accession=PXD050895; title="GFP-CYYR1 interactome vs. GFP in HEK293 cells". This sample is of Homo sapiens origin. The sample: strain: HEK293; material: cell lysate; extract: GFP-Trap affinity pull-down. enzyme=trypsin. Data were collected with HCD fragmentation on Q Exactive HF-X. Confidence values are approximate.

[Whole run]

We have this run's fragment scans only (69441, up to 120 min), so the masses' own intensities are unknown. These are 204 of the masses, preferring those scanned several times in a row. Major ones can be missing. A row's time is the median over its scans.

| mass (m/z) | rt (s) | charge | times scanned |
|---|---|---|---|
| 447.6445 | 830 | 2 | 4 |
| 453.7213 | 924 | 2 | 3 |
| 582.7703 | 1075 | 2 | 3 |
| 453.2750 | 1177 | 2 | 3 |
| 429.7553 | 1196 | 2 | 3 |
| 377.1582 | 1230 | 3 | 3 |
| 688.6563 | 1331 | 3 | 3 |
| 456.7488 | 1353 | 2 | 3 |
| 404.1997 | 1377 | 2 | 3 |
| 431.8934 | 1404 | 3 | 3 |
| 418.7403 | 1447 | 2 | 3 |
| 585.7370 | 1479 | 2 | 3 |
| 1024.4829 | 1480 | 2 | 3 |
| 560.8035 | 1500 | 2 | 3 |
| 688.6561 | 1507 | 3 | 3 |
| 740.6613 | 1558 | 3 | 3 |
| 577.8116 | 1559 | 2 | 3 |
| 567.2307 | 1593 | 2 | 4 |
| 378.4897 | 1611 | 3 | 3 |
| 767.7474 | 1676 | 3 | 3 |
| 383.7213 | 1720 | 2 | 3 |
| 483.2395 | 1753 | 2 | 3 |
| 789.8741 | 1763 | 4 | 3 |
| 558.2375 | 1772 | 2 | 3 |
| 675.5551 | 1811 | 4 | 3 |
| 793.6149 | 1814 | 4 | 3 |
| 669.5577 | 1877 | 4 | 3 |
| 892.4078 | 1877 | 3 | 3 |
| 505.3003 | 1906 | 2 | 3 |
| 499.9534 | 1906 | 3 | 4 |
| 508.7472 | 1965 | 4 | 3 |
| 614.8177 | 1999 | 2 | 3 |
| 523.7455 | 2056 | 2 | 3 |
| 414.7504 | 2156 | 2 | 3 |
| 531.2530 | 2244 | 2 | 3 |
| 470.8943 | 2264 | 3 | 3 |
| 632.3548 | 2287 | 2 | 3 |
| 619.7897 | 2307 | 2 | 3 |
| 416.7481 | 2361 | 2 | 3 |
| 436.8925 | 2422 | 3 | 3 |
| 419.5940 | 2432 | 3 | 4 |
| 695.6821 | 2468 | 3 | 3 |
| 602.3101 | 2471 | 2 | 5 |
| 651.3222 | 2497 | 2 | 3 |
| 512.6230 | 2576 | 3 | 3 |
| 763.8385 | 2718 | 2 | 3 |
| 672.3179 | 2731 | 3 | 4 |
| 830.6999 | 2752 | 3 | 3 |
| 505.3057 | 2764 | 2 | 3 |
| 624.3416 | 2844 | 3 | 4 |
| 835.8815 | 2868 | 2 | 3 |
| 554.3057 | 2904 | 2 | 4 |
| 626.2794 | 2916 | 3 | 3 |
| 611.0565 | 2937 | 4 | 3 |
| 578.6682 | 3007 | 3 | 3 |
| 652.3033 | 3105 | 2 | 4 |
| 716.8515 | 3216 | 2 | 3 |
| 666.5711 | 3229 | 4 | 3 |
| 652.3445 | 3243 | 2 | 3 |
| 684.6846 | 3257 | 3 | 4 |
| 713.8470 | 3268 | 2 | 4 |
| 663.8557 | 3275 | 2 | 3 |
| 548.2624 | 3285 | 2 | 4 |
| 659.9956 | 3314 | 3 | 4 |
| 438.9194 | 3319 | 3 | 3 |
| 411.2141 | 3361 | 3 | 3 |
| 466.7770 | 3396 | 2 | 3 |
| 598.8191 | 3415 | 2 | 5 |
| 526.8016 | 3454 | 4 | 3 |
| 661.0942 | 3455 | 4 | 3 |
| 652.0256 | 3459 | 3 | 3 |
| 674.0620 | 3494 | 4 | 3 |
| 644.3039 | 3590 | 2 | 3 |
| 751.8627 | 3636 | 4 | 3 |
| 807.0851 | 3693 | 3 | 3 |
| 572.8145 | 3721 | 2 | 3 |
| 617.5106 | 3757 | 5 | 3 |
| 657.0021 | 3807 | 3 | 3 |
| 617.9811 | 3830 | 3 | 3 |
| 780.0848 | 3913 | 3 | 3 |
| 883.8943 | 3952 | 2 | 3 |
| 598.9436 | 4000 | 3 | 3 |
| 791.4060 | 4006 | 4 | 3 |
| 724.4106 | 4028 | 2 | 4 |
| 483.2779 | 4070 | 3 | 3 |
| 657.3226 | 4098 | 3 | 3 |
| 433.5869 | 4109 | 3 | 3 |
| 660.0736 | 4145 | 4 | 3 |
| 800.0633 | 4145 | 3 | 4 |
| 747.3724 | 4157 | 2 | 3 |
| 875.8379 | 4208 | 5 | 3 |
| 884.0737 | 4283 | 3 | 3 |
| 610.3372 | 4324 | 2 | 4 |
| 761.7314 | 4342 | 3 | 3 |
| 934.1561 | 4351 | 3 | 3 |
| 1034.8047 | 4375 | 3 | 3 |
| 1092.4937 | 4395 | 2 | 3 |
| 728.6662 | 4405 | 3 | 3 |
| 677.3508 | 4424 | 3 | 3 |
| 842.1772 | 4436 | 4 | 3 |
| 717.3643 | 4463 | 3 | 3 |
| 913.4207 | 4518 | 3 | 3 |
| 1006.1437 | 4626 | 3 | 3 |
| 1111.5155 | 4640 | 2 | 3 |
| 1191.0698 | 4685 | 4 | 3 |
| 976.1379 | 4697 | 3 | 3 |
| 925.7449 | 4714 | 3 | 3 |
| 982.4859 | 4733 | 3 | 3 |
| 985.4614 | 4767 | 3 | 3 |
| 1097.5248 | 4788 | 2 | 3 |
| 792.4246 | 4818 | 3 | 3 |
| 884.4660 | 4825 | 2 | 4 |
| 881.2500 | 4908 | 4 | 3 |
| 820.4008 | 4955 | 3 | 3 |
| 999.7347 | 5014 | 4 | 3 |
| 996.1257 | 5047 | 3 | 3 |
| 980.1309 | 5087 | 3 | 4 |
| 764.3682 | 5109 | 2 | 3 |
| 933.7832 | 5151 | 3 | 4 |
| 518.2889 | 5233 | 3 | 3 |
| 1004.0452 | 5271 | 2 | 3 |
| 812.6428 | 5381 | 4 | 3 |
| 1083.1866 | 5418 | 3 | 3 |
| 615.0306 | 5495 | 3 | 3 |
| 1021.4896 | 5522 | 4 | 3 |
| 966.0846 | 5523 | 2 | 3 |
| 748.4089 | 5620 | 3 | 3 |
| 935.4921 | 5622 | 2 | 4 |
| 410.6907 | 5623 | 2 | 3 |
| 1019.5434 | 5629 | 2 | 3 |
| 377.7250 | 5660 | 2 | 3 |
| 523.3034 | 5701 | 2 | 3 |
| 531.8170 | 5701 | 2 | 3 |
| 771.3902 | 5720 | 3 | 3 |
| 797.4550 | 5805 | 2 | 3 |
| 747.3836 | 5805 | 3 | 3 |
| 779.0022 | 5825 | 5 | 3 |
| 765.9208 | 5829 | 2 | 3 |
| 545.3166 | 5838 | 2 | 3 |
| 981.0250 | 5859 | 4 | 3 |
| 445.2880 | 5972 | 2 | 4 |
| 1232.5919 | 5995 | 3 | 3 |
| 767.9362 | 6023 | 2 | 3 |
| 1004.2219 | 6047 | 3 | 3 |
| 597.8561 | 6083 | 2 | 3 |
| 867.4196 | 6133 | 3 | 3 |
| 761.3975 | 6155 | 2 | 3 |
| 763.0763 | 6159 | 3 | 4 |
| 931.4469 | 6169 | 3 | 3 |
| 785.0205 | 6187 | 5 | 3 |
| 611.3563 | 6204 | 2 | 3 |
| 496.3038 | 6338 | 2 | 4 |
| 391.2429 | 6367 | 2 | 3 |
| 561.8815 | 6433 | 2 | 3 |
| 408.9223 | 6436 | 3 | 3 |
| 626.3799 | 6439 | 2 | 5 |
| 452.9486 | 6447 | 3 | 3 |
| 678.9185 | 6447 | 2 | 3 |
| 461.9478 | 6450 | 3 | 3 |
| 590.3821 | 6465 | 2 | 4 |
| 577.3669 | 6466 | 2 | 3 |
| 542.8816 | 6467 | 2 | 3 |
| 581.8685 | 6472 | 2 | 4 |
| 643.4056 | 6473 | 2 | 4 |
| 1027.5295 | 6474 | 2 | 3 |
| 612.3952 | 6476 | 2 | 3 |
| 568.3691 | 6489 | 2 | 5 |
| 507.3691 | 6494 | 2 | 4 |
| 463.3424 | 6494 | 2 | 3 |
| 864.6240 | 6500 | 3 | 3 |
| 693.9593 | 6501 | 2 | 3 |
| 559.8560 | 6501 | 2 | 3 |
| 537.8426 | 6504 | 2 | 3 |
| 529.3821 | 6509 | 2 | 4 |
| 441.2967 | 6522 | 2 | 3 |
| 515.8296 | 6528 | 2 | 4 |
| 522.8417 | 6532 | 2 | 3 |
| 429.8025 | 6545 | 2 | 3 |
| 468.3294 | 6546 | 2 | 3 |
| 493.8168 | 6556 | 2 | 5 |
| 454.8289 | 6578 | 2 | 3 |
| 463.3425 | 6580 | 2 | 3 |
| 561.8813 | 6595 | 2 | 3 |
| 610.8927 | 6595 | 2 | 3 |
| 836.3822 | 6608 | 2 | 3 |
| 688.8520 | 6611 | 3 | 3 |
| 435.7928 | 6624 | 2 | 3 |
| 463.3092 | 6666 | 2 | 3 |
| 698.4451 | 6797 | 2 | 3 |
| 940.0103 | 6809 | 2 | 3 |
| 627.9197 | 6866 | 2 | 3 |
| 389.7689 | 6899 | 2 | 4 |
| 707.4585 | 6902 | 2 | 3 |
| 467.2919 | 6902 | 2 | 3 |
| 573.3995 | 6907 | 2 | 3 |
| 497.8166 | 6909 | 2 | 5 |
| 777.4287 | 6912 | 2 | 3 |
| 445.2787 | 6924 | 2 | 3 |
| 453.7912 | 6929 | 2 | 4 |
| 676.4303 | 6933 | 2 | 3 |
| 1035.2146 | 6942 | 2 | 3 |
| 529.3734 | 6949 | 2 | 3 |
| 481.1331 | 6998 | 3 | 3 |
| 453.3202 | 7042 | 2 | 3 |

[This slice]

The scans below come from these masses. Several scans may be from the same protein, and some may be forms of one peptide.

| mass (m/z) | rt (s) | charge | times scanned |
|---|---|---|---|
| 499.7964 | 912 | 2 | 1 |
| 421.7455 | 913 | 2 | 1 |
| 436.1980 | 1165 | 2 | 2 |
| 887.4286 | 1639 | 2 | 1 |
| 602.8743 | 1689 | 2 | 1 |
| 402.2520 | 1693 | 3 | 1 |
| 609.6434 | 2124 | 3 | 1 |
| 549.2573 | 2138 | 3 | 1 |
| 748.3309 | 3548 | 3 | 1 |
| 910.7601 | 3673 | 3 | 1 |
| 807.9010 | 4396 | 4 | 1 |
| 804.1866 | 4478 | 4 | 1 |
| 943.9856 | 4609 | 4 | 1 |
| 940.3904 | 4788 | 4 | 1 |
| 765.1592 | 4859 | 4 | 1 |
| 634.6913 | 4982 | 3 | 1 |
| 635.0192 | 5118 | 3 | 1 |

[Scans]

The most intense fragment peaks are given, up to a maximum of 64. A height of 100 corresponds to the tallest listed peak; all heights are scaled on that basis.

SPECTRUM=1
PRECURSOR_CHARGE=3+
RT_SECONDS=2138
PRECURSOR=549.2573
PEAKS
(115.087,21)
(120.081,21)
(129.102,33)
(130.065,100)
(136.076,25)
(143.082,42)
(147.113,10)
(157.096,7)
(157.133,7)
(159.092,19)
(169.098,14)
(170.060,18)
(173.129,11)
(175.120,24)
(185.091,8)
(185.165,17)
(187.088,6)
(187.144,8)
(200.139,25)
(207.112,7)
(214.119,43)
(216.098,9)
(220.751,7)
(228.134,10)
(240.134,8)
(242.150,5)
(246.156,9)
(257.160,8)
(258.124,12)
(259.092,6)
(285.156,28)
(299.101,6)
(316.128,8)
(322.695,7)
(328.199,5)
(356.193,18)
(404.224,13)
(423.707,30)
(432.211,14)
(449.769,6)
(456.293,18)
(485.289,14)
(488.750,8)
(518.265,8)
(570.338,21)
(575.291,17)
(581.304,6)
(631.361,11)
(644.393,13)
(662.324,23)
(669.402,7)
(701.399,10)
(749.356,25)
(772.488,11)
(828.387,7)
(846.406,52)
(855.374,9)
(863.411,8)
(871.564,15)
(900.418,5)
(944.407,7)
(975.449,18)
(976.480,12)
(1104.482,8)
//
Proposed peptides: {"AAAAAWEEPSSGNGTAR": "99%"}
Protein: Protein RCC2 (RCC2, Q9P258)
Identified fragments:
y1 175.12
y2 246.16
y4 404.22
y5 518.27
y6 575.29
y7 662.32
y8 749.36
y9 846.41
y9(2+) 423.71
y10 975.45
y11 1104.48
b2 143.08
b3 214.12
b4 285.16
b5 356.19
a2 115.09
a4 257.16
a5 328.20
internal PS-CO 157.10
internal PS 185.09
internal AW 258.12
internal EE 259.09
internal WE 316.13
Imm-W 159.09

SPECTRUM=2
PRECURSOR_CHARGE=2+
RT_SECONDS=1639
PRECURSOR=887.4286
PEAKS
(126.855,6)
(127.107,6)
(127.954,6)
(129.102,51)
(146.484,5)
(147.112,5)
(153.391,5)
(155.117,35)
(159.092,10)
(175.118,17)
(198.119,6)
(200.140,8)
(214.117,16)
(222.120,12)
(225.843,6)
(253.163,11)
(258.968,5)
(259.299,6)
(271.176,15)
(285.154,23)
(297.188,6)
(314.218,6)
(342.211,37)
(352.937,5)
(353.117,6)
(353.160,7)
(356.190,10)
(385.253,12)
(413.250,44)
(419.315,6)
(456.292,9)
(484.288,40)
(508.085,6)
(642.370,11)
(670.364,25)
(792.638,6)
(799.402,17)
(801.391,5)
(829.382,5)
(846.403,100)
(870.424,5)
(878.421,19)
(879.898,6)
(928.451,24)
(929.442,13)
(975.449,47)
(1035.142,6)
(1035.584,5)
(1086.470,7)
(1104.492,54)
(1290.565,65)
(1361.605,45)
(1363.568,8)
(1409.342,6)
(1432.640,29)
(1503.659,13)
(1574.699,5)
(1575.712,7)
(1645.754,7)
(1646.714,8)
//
Compared with scan 1, the neutral mass is about 128.09 Da heavier. The peaks in common include that scan's y1, y9, y10 and y11. Moved by the same mass: scan 1's b2 to 271.18 (b3 here), b3 to 342.21 (b4 here), b4 to 413.25 (b5 here), b5 to 484.29 (b6 here).
Proposed peptides: {"KAAAAAWEEPSSGNGTAR": "99%"}
Protein: Protein RCC2 (RCC2, Q9P258)
Identified fragments:
y1 175.12
y9 846.40
y10 975.45
y11 1104.49
y12 1290.57
y13 1361.61
y14 1432.64
y15 1503.66
y16 1574.70
y17 1645.75
b2 200.14
b3 271.18
b4 342.21
b5 413.25
b6 484.29
b7 670.36
b8 799.40
b9 928.45
y9-NH3 829.38
y11-H2O 1086.47
b3-H2O 253.16
a4 314.22
a5 385.25
a6 456.29
a7 642.37
parent-H2O(2+) 878.42
internal AAA 214.12
internal AAAA 285.15
Imm-W 159.09
y16 isotope 1575.71

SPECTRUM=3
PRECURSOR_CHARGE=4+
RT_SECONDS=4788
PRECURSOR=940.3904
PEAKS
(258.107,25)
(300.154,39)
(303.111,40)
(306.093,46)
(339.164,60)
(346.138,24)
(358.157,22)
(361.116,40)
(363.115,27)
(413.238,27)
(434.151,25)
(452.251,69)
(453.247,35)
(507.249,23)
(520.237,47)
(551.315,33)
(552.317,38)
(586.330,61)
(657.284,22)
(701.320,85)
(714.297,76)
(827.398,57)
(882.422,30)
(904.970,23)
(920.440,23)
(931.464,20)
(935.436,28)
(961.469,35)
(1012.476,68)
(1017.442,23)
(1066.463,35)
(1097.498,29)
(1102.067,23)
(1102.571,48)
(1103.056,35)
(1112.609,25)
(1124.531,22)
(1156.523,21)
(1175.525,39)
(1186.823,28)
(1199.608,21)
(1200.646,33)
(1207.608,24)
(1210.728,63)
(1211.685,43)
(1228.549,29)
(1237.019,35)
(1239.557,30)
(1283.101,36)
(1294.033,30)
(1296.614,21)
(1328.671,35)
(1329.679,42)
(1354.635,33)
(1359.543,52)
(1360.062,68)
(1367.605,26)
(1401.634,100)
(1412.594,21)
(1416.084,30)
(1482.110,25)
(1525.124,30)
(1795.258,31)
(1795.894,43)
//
Proposed peptides: {"MACGAEFSMIM(+15.99)DCKGNLYS(-18.01)FGCPEYGQLGHNSDGK": "10%", "MACGAEFSM(+15.99)IMDCKGNLYS(-18.01)FGCPEYGQLGHNSDGK": "10%", "MACGAEFSM(+15.99)IMD(-18.01)CKGNLYSFGCPEYGQLGHNSDGK": "5%", "MACGAEFS(-18.01)M(+15.99)IMDCKGNLYSFGCPEYGQLGHNSDGK": "5%", "other": "70%"}
Protein: Protein RCC2 (RCC2, Q9P258), if the peptide is right
Identified fragments under the best match:
y5 520.24
y6 657.28
y8 827.40
y10 1012.48
y11 1175.53
y13 1401.63
y13(2+) 701.32
y23(2+) 1228.55
y28(2+) 1525.12
b3 306.09
b4 363.12
b5 434.15
internal GAE 258.11
internal ACGA 303.11
internal CGAE 361.12

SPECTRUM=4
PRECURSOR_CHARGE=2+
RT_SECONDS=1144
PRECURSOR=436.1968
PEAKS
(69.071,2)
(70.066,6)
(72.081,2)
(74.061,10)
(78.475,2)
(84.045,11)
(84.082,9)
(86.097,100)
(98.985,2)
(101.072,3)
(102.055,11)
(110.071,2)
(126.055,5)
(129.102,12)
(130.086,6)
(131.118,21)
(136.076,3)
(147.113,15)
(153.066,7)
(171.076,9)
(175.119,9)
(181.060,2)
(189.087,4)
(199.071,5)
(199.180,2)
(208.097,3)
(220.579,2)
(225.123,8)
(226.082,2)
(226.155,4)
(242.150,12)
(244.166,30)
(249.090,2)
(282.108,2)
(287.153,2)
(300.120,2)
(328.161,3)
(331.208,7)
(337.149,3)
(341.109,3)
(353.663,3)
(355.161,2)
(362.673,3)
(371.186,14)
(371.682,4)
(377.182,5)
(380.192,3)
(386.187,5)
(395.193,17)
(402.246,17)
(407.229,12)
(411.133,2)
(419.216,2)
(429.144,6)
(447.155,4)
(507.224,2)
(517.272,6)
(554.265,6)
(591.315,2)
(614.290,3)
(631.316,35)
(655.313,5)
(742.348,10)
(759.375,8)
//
Proposed peptides: {"ESTM(+15.99)YPK": "99%"}
Protein: Protein RCC2 (RCC2, Q9P258)
Identified fragments:
y1 147.11
y2 244.17
y3 407.23
y4 554.27
y5 655.31
y5(2+) 328.16
y6 742.35
y1-H2O 129.10
y1-NH3 130.09
y2-H2O 226.16
y5-CH4SO 591.32
y6-H2O(2+) 362.67
b2-H2O 199.07
b3-H2O 300.12
b4-H2O 447.16
a1 102.06
a2 189.09
Imm-P 70.07
Imm-T 74.06
Imm-E-H2O 84.05
Imm-K-NH3 84.08
Imm-Y 136.08
Probably mixed in: IQNDAGVR, 2+, precursor 436.73. Ions: y1 175.12, b2 242.15, y3 331.21, y4 402.25, y5 517.27, y6 631.32, y7 759.38

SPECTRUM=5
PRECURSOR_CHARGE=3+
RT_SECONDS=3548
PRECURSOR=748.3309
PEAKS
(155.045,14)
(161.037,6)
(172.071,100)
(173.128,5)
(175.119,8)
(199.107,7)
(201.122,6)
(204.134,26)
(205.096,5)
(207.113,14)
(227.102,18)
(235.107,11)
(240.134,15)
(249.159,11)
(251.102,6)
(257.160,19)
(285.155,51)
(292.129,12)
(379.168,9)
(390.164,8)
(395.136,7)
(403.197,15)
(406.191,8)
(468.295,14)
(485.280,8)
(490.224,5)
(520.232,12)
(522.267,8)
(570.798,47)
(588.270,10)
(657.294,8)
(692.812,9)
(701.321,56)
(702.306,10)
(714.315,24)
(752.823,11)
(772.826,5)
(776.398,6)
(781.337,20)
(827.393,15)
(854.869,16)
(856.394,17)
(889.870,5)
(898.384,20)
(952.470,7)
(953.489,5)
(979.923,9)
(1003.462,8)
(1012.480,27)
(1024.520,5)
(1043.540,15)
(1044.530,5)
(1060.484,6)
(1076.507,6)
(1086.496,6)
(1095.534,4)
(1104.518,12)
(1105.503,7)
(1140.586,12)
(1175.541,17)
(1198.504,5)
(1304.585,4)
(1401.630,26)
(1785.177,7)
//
Proposed peptides: {"GNLYSFGCPEYGQLGHNSDGK": "99%"}
Protein: Protein RCC2 (RCC2, Q9P258)
Identified fragments:
y2 204.13
y4 406.19
y5 520.23
y6 657.29
y7 714.32
y8 827.39
y10 1012.48
y11 1175.54
y11(2+) 588.27
y12 1304.59
y13 1401.63
y13(2+) 701.32
y14(2+) 752.82
y15(2+) 781.34
y16(2+) 854.87
y17(2+) 898.38
y18(2+) 979.92
b2 172.07
b3 285.16
y13-NH3(2+) 692.81
y15-NH3(2+) 772.83
y17-NH3(2+) 889.87
b2-NH3 155.05
a3 257.16
internal GC 161.04
internal PE-CO 199.11
internal FG 205.10
internal SF-CO 207.11
internal PE 227.10
internal SF 235.11
internal YS 251.10
internal SFG 292.13
internal PEY 390.16
internal SFGC 395.14
Probably mixed in: AAREECPVFTPPGGETLDQVK, 3+, precursor 748.70. Ions: b8 856.39, b9 1003.46, y10 1043.54, b10 1104.52, y11 1140.59

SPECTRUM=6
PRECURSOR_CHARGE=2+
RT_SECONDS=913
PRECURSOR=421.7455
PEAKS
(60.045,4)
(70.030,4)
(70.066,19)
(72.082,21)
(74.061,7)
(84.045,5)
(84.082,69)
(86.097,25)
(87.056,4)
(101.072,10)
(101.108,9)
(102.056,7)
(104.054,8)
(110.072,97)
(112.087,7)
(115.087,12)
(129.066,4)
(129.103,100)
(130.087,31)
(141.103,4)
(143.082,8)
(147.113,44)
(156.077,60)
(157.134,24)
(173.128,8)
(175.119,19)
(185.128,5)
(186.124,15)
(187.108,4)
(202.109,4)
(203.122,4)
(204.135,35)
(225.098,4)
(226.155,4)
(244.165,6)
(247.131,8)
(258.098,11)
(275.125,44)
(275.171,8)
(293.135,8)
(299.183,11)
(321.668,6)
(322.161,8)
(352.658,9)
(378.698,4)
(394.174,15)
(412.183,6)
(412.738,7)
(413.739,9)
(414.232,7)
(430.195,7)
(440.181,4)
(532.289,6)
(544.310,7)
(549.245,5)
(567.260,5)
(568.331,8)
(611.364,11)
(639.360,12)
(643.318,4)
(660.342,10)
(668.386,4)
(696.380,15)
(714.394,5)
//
Proposed peptides: {"AARPATAGK": "99%"}
Protein: Protein RCC2 (RCC2, Q9P258)
Identified fragments:
y1 147.11
y2 204.14
y3 275.17
y6 544.31
b2 143.08
b3 299.18
b7 639.36
b8 696.38
y1-H2O 129.10
y1-NH3 130.09
y2-H2O 186.12
y2-NH3 187.11
a2 115.09
a7 611.36
a8 668.39
parent-H2O(2+) 412.74
Imm-P 70.07
Imm-T 74.06
Imm-K-NH3 84.08
Imm-K 101.11
Imm-R-NH3 112.09

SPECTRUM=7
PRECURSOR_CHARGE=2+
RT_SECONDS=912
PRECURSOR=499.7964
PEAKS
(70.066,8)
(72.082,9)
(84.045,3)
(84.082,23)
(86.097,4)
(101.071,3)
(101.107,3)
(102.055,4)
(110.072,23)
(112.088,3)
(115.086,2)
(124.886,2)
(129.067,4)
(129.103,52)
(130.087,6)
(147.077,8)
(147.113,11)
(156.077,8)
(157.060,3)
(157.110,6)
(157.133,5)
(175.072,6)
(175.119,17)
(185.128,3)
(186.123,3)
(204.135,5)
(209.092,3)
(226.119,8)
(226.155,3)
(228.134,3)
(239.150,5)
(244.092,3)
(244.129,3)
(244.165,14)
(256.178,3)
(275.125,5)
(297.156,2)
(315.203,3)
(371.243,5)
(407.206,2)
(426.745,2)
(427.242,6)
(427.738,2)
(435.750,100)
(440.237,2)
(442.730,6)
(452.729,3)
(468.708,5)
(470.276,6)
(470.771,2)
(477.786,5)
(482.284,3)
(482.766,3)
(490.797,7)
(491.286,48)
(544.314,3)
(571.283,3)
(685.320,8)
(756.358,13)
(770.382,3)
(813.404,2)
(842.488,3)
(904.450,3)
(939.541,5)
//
Against scan 6, this peptide measures about 156.10 Da heavier. The peaks in common include that scan's y1, y2 and y6.
Proposed peptides: {"RAARPATAGK": "90%"}
Protein: Protein RCC2 (RCC2, Q9P258)
Identified fragments:
y1 147.11
y2 204.14
y6 544.31
y9 842.49
b9(2+) 426.75
y1-H2O 129.10
y1-NH3 130.09
y2-H2O 186.12
parent-H2O(2+) 490.80
parent-NH3(2+) 491.29
Imm-P 70.07
Imm-K-NH3 84.08
Imm-K 101.11
Imm-R-NH3 112.09

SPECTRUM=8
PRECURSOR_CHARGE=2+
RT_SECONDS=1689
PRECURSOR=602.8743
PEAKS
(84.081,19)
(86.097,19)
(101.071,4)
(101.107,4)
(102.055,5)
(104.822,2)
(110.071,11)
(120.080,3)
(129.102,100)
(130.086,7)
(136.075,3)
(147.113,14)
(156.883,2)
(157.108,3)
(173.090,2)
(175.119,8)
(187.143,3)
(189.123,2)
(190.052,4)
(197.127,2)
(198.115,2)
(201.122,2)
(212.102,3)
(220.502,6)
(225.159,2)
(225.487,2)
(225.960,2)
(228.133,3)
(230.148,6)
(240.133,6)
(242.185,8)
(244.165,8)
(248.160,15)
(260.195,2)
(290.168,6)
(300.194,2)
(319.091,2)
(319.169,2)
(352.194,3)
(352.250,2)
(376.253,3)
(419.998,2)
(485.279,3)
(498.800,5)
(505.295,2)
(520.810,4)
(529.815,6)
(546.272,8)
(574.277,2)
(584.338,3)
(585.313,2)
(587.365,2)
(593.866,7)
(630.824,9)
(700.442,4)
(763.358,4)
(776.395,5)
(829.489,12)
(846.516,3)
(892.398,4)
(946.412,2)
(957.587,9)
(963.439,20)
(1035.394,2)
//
Proposed peptides: {"RVAIFIEKTK": "99%"}
Protein: Protein RCC2 (RCC2, Q9P258)
Identified fragments:
y1 147.11
y2 248.16
y3 376.25
y4 505.30
b5 587.37
b6 700.44
b7 829.49
b8 957.59
b9(2+) 529.82
y1-H2O 129.10
y1-NH3 130.09
y2-H2O 230.15
b9-H2O(2+) 520.81
parent-H2O(2+) 593.87
Imm-K-NH3 84.08
Imm-L/I 86.10
Imm-K 101.11
Imm-E 102.06
Imm-F 120.08

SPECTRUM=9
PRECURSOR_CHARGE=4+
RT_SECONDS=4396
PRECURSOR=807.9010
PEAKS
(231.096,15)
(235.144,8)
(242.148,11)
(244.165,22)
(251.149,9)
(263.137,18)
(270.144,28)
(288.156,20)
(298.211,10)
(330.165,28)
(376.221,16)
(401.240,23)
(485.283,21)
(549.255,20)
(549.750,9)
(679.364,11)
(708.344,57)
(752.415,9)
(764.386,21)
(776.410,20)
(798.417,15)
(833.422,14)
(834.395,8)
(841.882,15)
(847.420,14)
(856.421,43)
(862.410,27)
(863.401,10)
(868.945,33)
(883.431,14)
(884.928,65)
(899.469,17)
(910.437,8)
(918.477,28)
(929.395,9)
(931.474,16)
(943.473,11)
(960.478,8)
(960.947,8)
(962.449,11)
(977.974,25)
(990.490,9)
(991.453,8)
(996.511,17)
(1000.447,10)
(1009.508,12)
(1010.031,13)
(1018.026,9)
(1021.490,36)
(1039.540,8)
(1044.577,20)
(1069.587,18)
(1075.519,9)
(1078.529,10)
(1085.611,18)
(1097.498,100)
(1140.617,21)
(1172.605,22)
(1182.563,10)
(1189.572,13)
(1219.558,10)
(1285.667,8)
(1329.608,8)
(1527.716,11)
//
Proposed peptides: {"SSIIVAADESTISWGPSPTFGELGYGD(-18.01)HKPK": "35%", "other": "65%"}
Protein: Protein RCC2 (RCC2, Q9P258), if the peptide is right
Identified fragments:
y2 244.17
y8 883.43
y9 996.51
y14(2+) 764.39
y16(2+) 856.42
y17(2+) 884.93
y18(2+) 977.97
y19(2+) 1021.49
y25(2+) 1329.61
y26(3+) 910.44
y27(3+) 943.47
b3 288.16
b4 401.24
y16-H2O(2+) 847.42
b3-H2O 270.14
internal VAA 242.15

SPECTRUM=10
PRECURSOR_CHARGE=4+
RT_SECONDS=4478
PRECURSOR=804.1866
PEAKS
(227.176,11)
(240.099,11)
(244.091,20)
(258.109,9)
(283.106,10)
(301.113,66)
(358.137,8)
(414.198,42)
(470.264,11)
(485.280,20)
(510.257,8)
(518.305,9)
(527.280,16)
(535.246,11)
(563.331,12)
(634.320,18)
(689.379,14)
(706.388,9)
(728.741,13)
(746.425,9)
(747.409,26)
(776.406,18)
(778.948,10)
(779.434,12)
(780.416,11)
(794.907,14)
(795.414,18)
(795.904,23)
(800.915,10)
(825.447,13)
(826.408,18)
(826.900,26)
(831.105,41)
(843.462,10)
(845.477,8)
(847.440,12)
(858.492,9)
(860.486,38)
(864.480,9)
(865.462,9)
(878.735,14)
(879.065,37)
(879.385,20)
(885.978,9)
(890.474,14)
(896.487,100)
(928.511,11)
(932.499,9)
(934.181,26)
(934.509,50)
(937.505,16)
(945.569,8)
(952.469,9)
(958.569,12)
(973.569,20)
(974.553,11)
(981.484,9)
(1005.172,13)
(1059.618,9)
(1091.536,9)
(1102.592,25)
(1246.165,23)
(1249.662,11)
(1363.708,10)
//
Proposed peptides: {"DGQILPVPNVVVRDVACGANHTLVLDSQKR": "90%"}
Protein: Protein RCC2 (RCC2, Q9P258)
Identified fragments:
y4 518.31
y6 746.43
y7 845.48
y8 958.57
y9 1059.62
y23(2+) 1246.17
y23(3+) 831.11
y25(3+) 896.49
y26(3+) 934.18
b3 301.11
b4 414.20
b5 527.28
b9 934.51
y16-H2O(2+) 847.44
b3-H2O 283.11
b5-NH3 510.26
b7-NH3 706.39

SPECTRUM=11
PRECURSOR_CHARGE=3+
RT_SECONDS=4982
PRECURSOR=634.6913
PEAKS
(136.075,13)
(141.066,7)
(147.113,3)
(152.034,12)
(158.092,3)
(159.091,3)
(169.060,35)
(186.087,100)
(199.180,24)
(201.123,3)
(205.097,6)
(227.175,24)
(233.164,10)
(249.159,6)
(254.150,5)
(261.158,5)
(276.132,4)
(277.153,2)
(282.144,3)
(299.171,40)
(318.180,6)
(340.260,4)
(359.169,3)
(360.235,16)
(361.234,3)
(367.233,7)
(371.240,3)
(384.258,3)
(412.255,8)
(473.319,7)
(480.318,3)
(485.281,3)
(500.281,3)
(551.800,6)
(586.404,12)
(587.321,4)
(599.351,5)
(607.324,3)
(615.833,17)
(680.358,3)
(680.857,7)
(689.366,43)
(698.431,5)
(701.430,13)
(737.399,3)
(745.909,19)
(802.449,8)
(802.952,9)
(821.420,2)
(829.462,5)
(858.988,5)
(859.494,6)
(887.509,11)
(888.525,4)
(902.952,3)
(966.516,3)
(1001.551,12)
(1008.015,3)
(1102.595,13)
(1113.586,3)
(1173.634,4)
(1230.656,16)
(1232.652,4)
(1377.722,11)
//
Proposed peptides: {"GQLLIFGATNWDLIGRK": "99%"}
Protein: Protein RCC2 (RCC2, Q9P258)
Identified fragments:
y1 147.11
y3 360.24
y4 473.32
y5 586.40
y6 701.43
y7 887.51
y8 1001.55
y9 1102.60
y9(2+) 551.80
y10 1173.63
y10(2+) 587.32
y11 1230.66
y11(2+) 615.83
y12 1377.72
y12(2+) 689.37
y13(2+) 745.91
y14(2+) 802.45
y15(2+) 858.99
b2 186.09
b3 299.17
b4 412.26
y11-NH3(2+) 607.32
y12-H2O(2+) 680.36
y12-NH3(2+) 680.86
y13-NH3(2+) 737.40
b2-NH3 169.06
b3-NH3 282.14
a2 158.09
a4 384.26
internal LL-CO 199.18
internal FG 205.10
internal LL 227.18
internal IF-CO 233.16
internal IF 261.16
internal FGA 276.13
internal IFG 318.18
internal LLI 340.26
Imm-W 159.09
y14(2+) isotope 802.95
y15(2+) isotope 859.49

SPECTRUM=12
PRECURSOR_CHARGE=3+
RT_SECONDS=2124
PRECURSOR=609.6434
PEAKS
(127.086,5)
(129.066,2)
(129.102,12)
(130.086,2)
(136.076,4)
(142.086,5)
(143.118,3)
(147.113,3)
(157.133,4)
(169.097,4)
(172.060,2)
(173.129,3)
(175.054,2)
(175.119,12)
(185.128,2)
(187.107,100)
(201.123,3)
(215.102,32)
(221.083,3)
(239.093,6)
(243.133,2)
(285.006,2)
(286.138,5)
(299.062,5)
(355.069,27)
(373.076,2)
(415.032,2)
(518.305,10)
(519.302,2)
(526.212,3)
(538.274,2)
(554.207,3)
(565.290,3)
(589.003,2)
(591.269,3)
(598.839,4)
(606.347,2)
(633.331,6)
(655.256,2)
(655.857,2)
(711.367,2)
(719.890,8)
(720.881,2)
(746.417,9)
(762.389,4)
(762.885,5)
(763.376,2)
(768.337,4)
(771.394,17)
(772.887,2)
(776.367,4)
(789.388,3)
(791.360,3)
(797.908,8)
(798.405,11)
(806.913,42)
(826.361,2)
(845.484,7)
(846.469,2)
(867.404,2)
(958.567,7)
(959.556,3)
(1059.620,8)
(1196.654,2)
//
Against scan 10, this peptide measures about 1386.81 Da lighter. Recurring here: that scan's y4, y6, y7, y8 and y9.
Proposed peptides: {"DVACGANHTLVLDSQKR": "99%"}
Protein: Protein RCC2 (RCC2, Q9P258)
Identified fragments:
y1 175.12
y4 518.31
y5 633.33
y6 746.42
y7 845.48
y8 958.57
y9 1059.62
y10(2+) 598.84
y11(2+) 655.86
y13(2+) 719.89
y14(2+) 771.39
y15(2+) 806.91
b2 215.10
b3 286.14
y14-H2O(2+) 762.39
y14-NH3(2+) 762.89
y15-H2O(2+) 797.91
y15-NH3(2+) 798.41
a2 187.11
internal GA 129.07
internal AC 175.05

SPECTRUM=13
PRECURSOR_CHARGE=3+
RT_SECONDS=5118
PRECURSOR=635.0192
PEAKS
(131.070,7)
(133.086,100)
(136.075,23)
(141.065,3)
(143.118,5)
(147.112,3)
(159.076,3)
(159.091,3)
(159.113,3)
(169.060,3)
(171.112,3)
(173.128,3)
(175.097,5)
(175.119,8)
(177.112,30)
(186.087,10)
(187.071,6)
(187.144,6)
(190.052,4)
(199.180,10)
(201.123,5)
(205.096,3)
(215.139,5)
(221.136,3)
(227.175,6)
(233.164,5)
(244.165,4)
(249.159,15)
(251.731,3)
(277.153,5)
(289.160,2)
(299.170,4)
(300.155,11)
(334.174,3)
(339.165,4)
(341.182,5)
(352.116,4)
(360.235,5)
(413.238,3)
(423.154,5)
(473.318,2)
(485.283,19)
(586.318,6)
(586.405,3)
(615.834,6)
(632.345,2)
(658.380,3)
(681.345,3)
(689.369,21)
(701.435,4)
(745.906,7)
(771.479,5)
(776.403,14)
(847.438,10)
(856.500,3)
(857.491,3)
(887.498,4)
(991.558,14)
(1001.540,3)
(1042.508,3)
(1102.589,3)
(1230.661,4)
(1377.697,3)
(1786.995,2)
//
Relative to scan 11, the neutral mass is about 0.98 Da heavier. Shared peaks include that scan's y6, y7, y8, y9, y11, y11(2+), y12(2+) and y13(2+). Moved by the same mass: scan 11's b2 to 187.07, b3 to 300.16, b4 to 413.24.
Proposed peptides: {"GQ(+0.98)LLIFGATNWDLIGRK": "90%"}
Protein: Protein RCC2 (RCC2, Q9P258)
Identified fragments:
y1 147.11
y3 360.24
y4 473.32
y5 586.41
y6 701.44
y7 887.50
y8 1001.54
y9 1102.59
y11 1230.66
y11(2+) 615.83
y12(2+) 689.37
y13(2+) 745.91
b2 187.07
b3 300.16
b4 413.24
b2-H2O 169.06
a2 159.08
Imm-W 159.09

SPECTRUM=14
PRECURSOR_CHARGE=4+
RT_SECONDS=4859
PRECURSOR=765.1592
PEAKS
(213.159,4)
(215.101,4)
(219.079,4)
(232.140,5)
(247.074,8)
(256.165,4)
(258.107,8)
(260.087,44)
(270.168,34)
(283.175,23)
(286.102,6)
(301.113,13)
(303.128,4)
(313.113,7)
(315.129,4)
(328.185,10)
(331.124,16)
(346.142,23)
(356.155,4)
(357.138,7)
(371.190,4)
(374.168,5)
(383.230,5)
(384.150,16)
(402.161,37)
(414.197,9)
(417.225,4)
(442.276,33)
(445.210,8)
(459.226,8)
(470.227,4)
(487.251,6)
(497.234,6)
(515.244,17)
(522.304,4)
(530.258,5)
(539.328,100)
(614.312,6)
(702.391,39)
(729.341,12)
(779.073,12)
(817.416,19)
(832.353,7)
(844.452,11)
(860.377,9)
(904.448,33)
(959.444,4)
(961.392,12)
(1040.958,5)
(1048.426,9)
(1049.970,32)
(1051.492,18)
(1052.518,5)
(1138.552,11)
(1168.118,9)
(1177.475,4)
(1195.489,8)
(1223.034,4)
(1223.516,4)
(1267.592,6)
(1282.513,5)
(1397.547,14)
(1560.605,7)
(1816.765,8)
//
Relative to scan 10, this peptide measures about 156.11 Da lighter. Recurring here: scan 10's b3 and b4. Moved by the same mass, divided by the ion's charge: that scan's y23(2+) to 1168.12 (y22(2+) here), y23(3+) to 779.07 (y22(3+) here), y25(3+) to 844.45 (y24(3+) here).
Proposed peptides: {"DGQILPVPNVVVRDVACGANHTLVLDSQK": "60%", "other": "40%"}
Protein: Protein RCC2 (RCC2, Q9P258), if the peptide is right
Identified fragments:
y22(2+) 1168.12
y22(3+) 779.07
y24(3+) 844.45
b3 301.11
b4 414.20
y4-H2O 459.23

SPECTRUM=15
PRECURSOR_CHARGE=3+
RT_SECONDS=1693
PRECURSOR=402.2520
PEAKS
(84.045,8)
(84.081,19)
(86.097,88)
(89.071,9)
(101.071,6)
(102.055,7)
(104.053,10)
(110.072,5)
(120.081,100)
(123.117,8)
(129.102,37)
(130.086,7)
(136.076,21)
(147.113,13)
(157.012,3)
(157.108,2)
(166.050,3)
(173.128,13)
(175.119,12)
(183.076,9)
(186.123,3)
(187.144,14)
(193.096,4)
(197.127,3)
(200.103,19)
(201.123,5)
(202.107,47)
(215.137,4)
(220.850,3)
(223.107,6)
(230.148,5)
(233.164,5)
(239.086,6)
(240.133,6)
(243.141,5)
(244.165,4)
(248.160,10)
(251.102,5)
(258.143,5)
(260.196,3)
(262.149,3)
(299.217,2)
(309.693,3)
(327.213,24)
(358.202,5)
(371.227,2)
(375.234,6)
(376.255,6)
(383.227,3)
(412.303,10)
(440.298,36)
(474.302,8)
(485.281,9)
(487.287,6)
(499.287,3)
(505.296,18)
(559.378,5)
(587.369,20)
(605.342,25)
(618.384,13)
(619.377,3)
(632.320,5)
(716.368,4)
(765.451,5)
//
Same neutral mass as scan 8, in a different charge state and at about the same time. Recurring here: scan 8's b5, y1, y2, y3 and y4.
Proposed peptides: {"RVAIFIEKTK": "99%"}
Protein: Protein RCC2 (RCC2, Q9P258)
Identified fragments:
y1 147.11
y2 248.16
y3 376.26
y4 505.30
y5 618.38
y5(2+) 309.69
y6 765.45
y6(2+) 383.23
b3 327.21
b4 440.30
b5 587.37
y1-H2O 129.10
y1-NH3 130.09
y2-H2O 230.15
y4-H2O 487.29
b2-NH3(2+) 120.08
a3 299.22
a4 412.30
internal EK-H2O 240.13
internal EK 258.14
internal IEK 371.23
Imm-E-H2O 84.05
Imm-K-NH3 84.08
Imm-L/I 86.10
Imm-E 102.06

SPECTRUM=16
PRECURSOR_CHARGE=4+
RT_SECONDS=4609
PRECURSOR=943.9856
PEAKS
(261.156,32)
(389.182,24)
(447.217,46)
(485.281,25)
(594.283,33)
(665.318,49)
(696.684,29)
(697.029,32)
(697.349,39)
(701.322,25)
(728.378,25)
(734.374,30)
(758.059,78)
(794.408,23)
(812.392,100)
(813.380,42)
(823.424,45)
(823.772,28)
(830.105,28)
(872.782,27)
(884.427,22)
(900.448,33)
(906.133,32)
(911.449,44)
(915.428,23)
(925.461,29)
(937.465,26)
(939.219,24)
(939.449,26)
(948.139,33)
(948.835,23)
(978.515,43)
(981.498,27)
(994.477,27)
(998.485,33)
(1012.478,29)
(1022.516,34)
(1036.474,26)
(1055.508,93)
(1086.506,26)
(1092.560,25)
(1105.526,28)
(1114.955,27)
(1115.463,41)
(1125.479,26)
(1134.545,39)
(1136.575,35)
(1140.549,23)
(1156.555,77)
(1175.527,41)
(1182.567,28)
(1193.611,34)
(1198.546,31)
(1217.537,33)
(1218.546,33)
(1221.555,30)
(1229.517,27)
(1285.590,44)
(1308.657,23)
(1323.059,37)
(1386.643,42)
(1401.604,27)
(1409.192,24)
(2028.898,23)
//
Proposed peptides: {"LIEGLSHEVIVSAACGRNHTLALTETGSVFAFGENK isolated at M+2": "85%", "other": "15%"}
Protein: Protein RCC2 (RCC2, Q9P258)
Identified fragments:
y2 261.16
y4 447.22
y5 594.28
y6 665.32
y7 812.39
y8 911.45
y9 998.49
y10 1055.51
y11 1156.56
y12 1285.59
y13 1386.64
b9 978.52
b18(2+) 925.46
b20(3+) 696.68
b21(3+) 734.37
b22(2+) 1136.58
b22(3+) 758.06
b26(3+) 906.13
y17-NH3(2+) 884.43
b21-NH3(2+) 1092.56
parent-NH3(4+) 939.22

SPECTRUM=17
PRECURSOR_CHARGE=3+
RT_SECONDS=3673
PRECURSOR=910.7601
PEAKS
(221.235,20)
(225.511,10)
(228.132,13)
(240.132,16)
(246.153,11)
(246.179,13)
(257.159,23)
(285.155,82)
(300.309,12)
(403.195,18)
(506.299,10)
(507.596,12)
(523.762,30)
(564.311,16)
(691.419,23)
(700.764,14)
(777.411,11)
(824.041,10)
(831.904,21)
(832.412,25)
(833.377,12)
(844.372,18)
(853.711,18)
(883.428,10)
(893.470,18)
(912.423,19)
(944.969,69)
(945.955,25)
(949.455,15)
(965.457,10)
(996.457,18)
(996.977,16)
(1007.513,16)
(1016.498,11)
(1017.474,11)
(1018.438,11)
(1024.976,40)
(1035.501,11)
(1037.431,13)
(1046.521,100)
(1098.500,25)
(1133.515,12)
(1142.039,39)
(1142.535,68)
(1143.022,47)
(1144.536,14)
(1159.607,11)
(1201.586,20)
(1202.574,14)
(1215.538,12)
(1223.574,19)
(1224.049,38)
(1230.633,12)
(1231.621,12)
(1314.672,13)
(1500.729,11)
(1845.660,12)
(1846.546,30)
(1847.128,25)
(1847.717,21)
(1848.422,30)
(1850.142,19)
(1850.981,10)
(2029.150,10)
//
Against scan 5, this peptide measures about 487.29 Da heavier. Shared peaks include that scan's b3. Moved by the same mass: that scan's y2 to 691.42 (y6 here), y4 to 893.47 (y8 here), y5 to 1007.51 (y9 here), y7 to 1201.59 (y11 here), y8 to 1314.67 (y12 here).
Proposed peptides: {"GNLYSFGCPEYGQLGHNSDGKFIAR": "99%"}
Protein: Protein RCC2 (RCC2, Q9P258)
Identified fragments:
y2 246.15
y4 506.30
y6 691.42
y8 893.47
y9 1007.51
y11 1201.59
y12 1314.67
y15(2+) 831.90
y17(2+) 944.97
y18(2+) 996.46
y19(2+) 1024.98
y20(2+) 1098.50
y21(2+) 1142.04
y22(2+) 1223.57
b3 285.16
y21-NH3(2+) 1133.52
a3 257.16
y15(2+) isotope 832.41
y21(2+) isotope 1142.54

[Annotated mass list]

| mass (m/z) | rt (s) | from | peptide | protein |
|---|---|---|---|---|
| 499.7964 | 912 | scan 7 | RAARPATAGK | RCC2 |
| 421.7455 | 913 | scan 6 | AARPATAGK | RCC2 |
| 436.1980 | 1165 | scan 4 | ESTM(+15.99)YPK | RCC2 |
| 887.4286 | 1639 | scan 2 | KAAAAAWEEPSSGNGTAR | RCC2 |
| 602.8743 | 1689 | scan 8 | RVAIFIEKTK | RCC2 |
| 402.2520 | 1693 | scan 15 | RVAIFIEKTK | RCC2 |
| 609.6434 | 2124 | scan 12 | DVACGANHTLVLDSQKR | RCC2 |
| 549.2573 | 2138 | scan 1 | AAAAAWEEPSSGNGTAR | RCC2 |
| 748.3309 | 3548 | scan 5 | GNLYSFGCPEYGQLGHNSDGK | RCC2 |
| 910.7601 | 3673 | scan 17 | GNLYSFGCPEYGQLGHNSDGKFIAR | RCC2 |
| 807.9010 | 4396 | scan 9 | SSIIVAADESTISWGPSPTFGELGYGD(-18.01)HKPK (only a guess) | RCC2, if the peptide is right |
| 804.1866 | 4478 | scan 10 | DGQILPVPNVVVRDVACGANHTLVLDSQKR | RCC2 |
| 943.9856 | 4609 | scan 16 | LIEGLSHEVIVSAACGRNHTLALTETGSVFAFGENK isolated at M+2 | RCC2 |
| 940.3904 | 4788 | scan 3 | MACGAEFSMIM(+15.99)DCKGNLYS(-18.01)FGCPEYGQLGHNSDGK (only a guess) | RCC2, if the peptide is right |
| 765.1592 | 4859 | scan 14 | DGQILPVPNVVVRDVACGANHTLVLDSQK (uncertain) | RCC2, if the peptide is right |
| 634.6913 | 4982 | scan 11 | GQLLIFGATNWDLIGRK | RCC2 |
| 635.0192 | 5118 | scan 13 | GQ(+0.98)LLIFGATNWDLIGRK | RCC2 |

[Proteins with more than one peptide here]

- Scans 1, 2, 4, 5, 6, 7, 8, 10, 11, 12, 13, 15, 16 and 17: 12 peptides of Protein RCC2 (RCC2, Q9P258). These scans cover residues 5-22, 68-77, 104-120, 195-230, 273-297, 311-350 and 416-422 of its 522 residues. Scans 3, 9 and 14 may belong here too.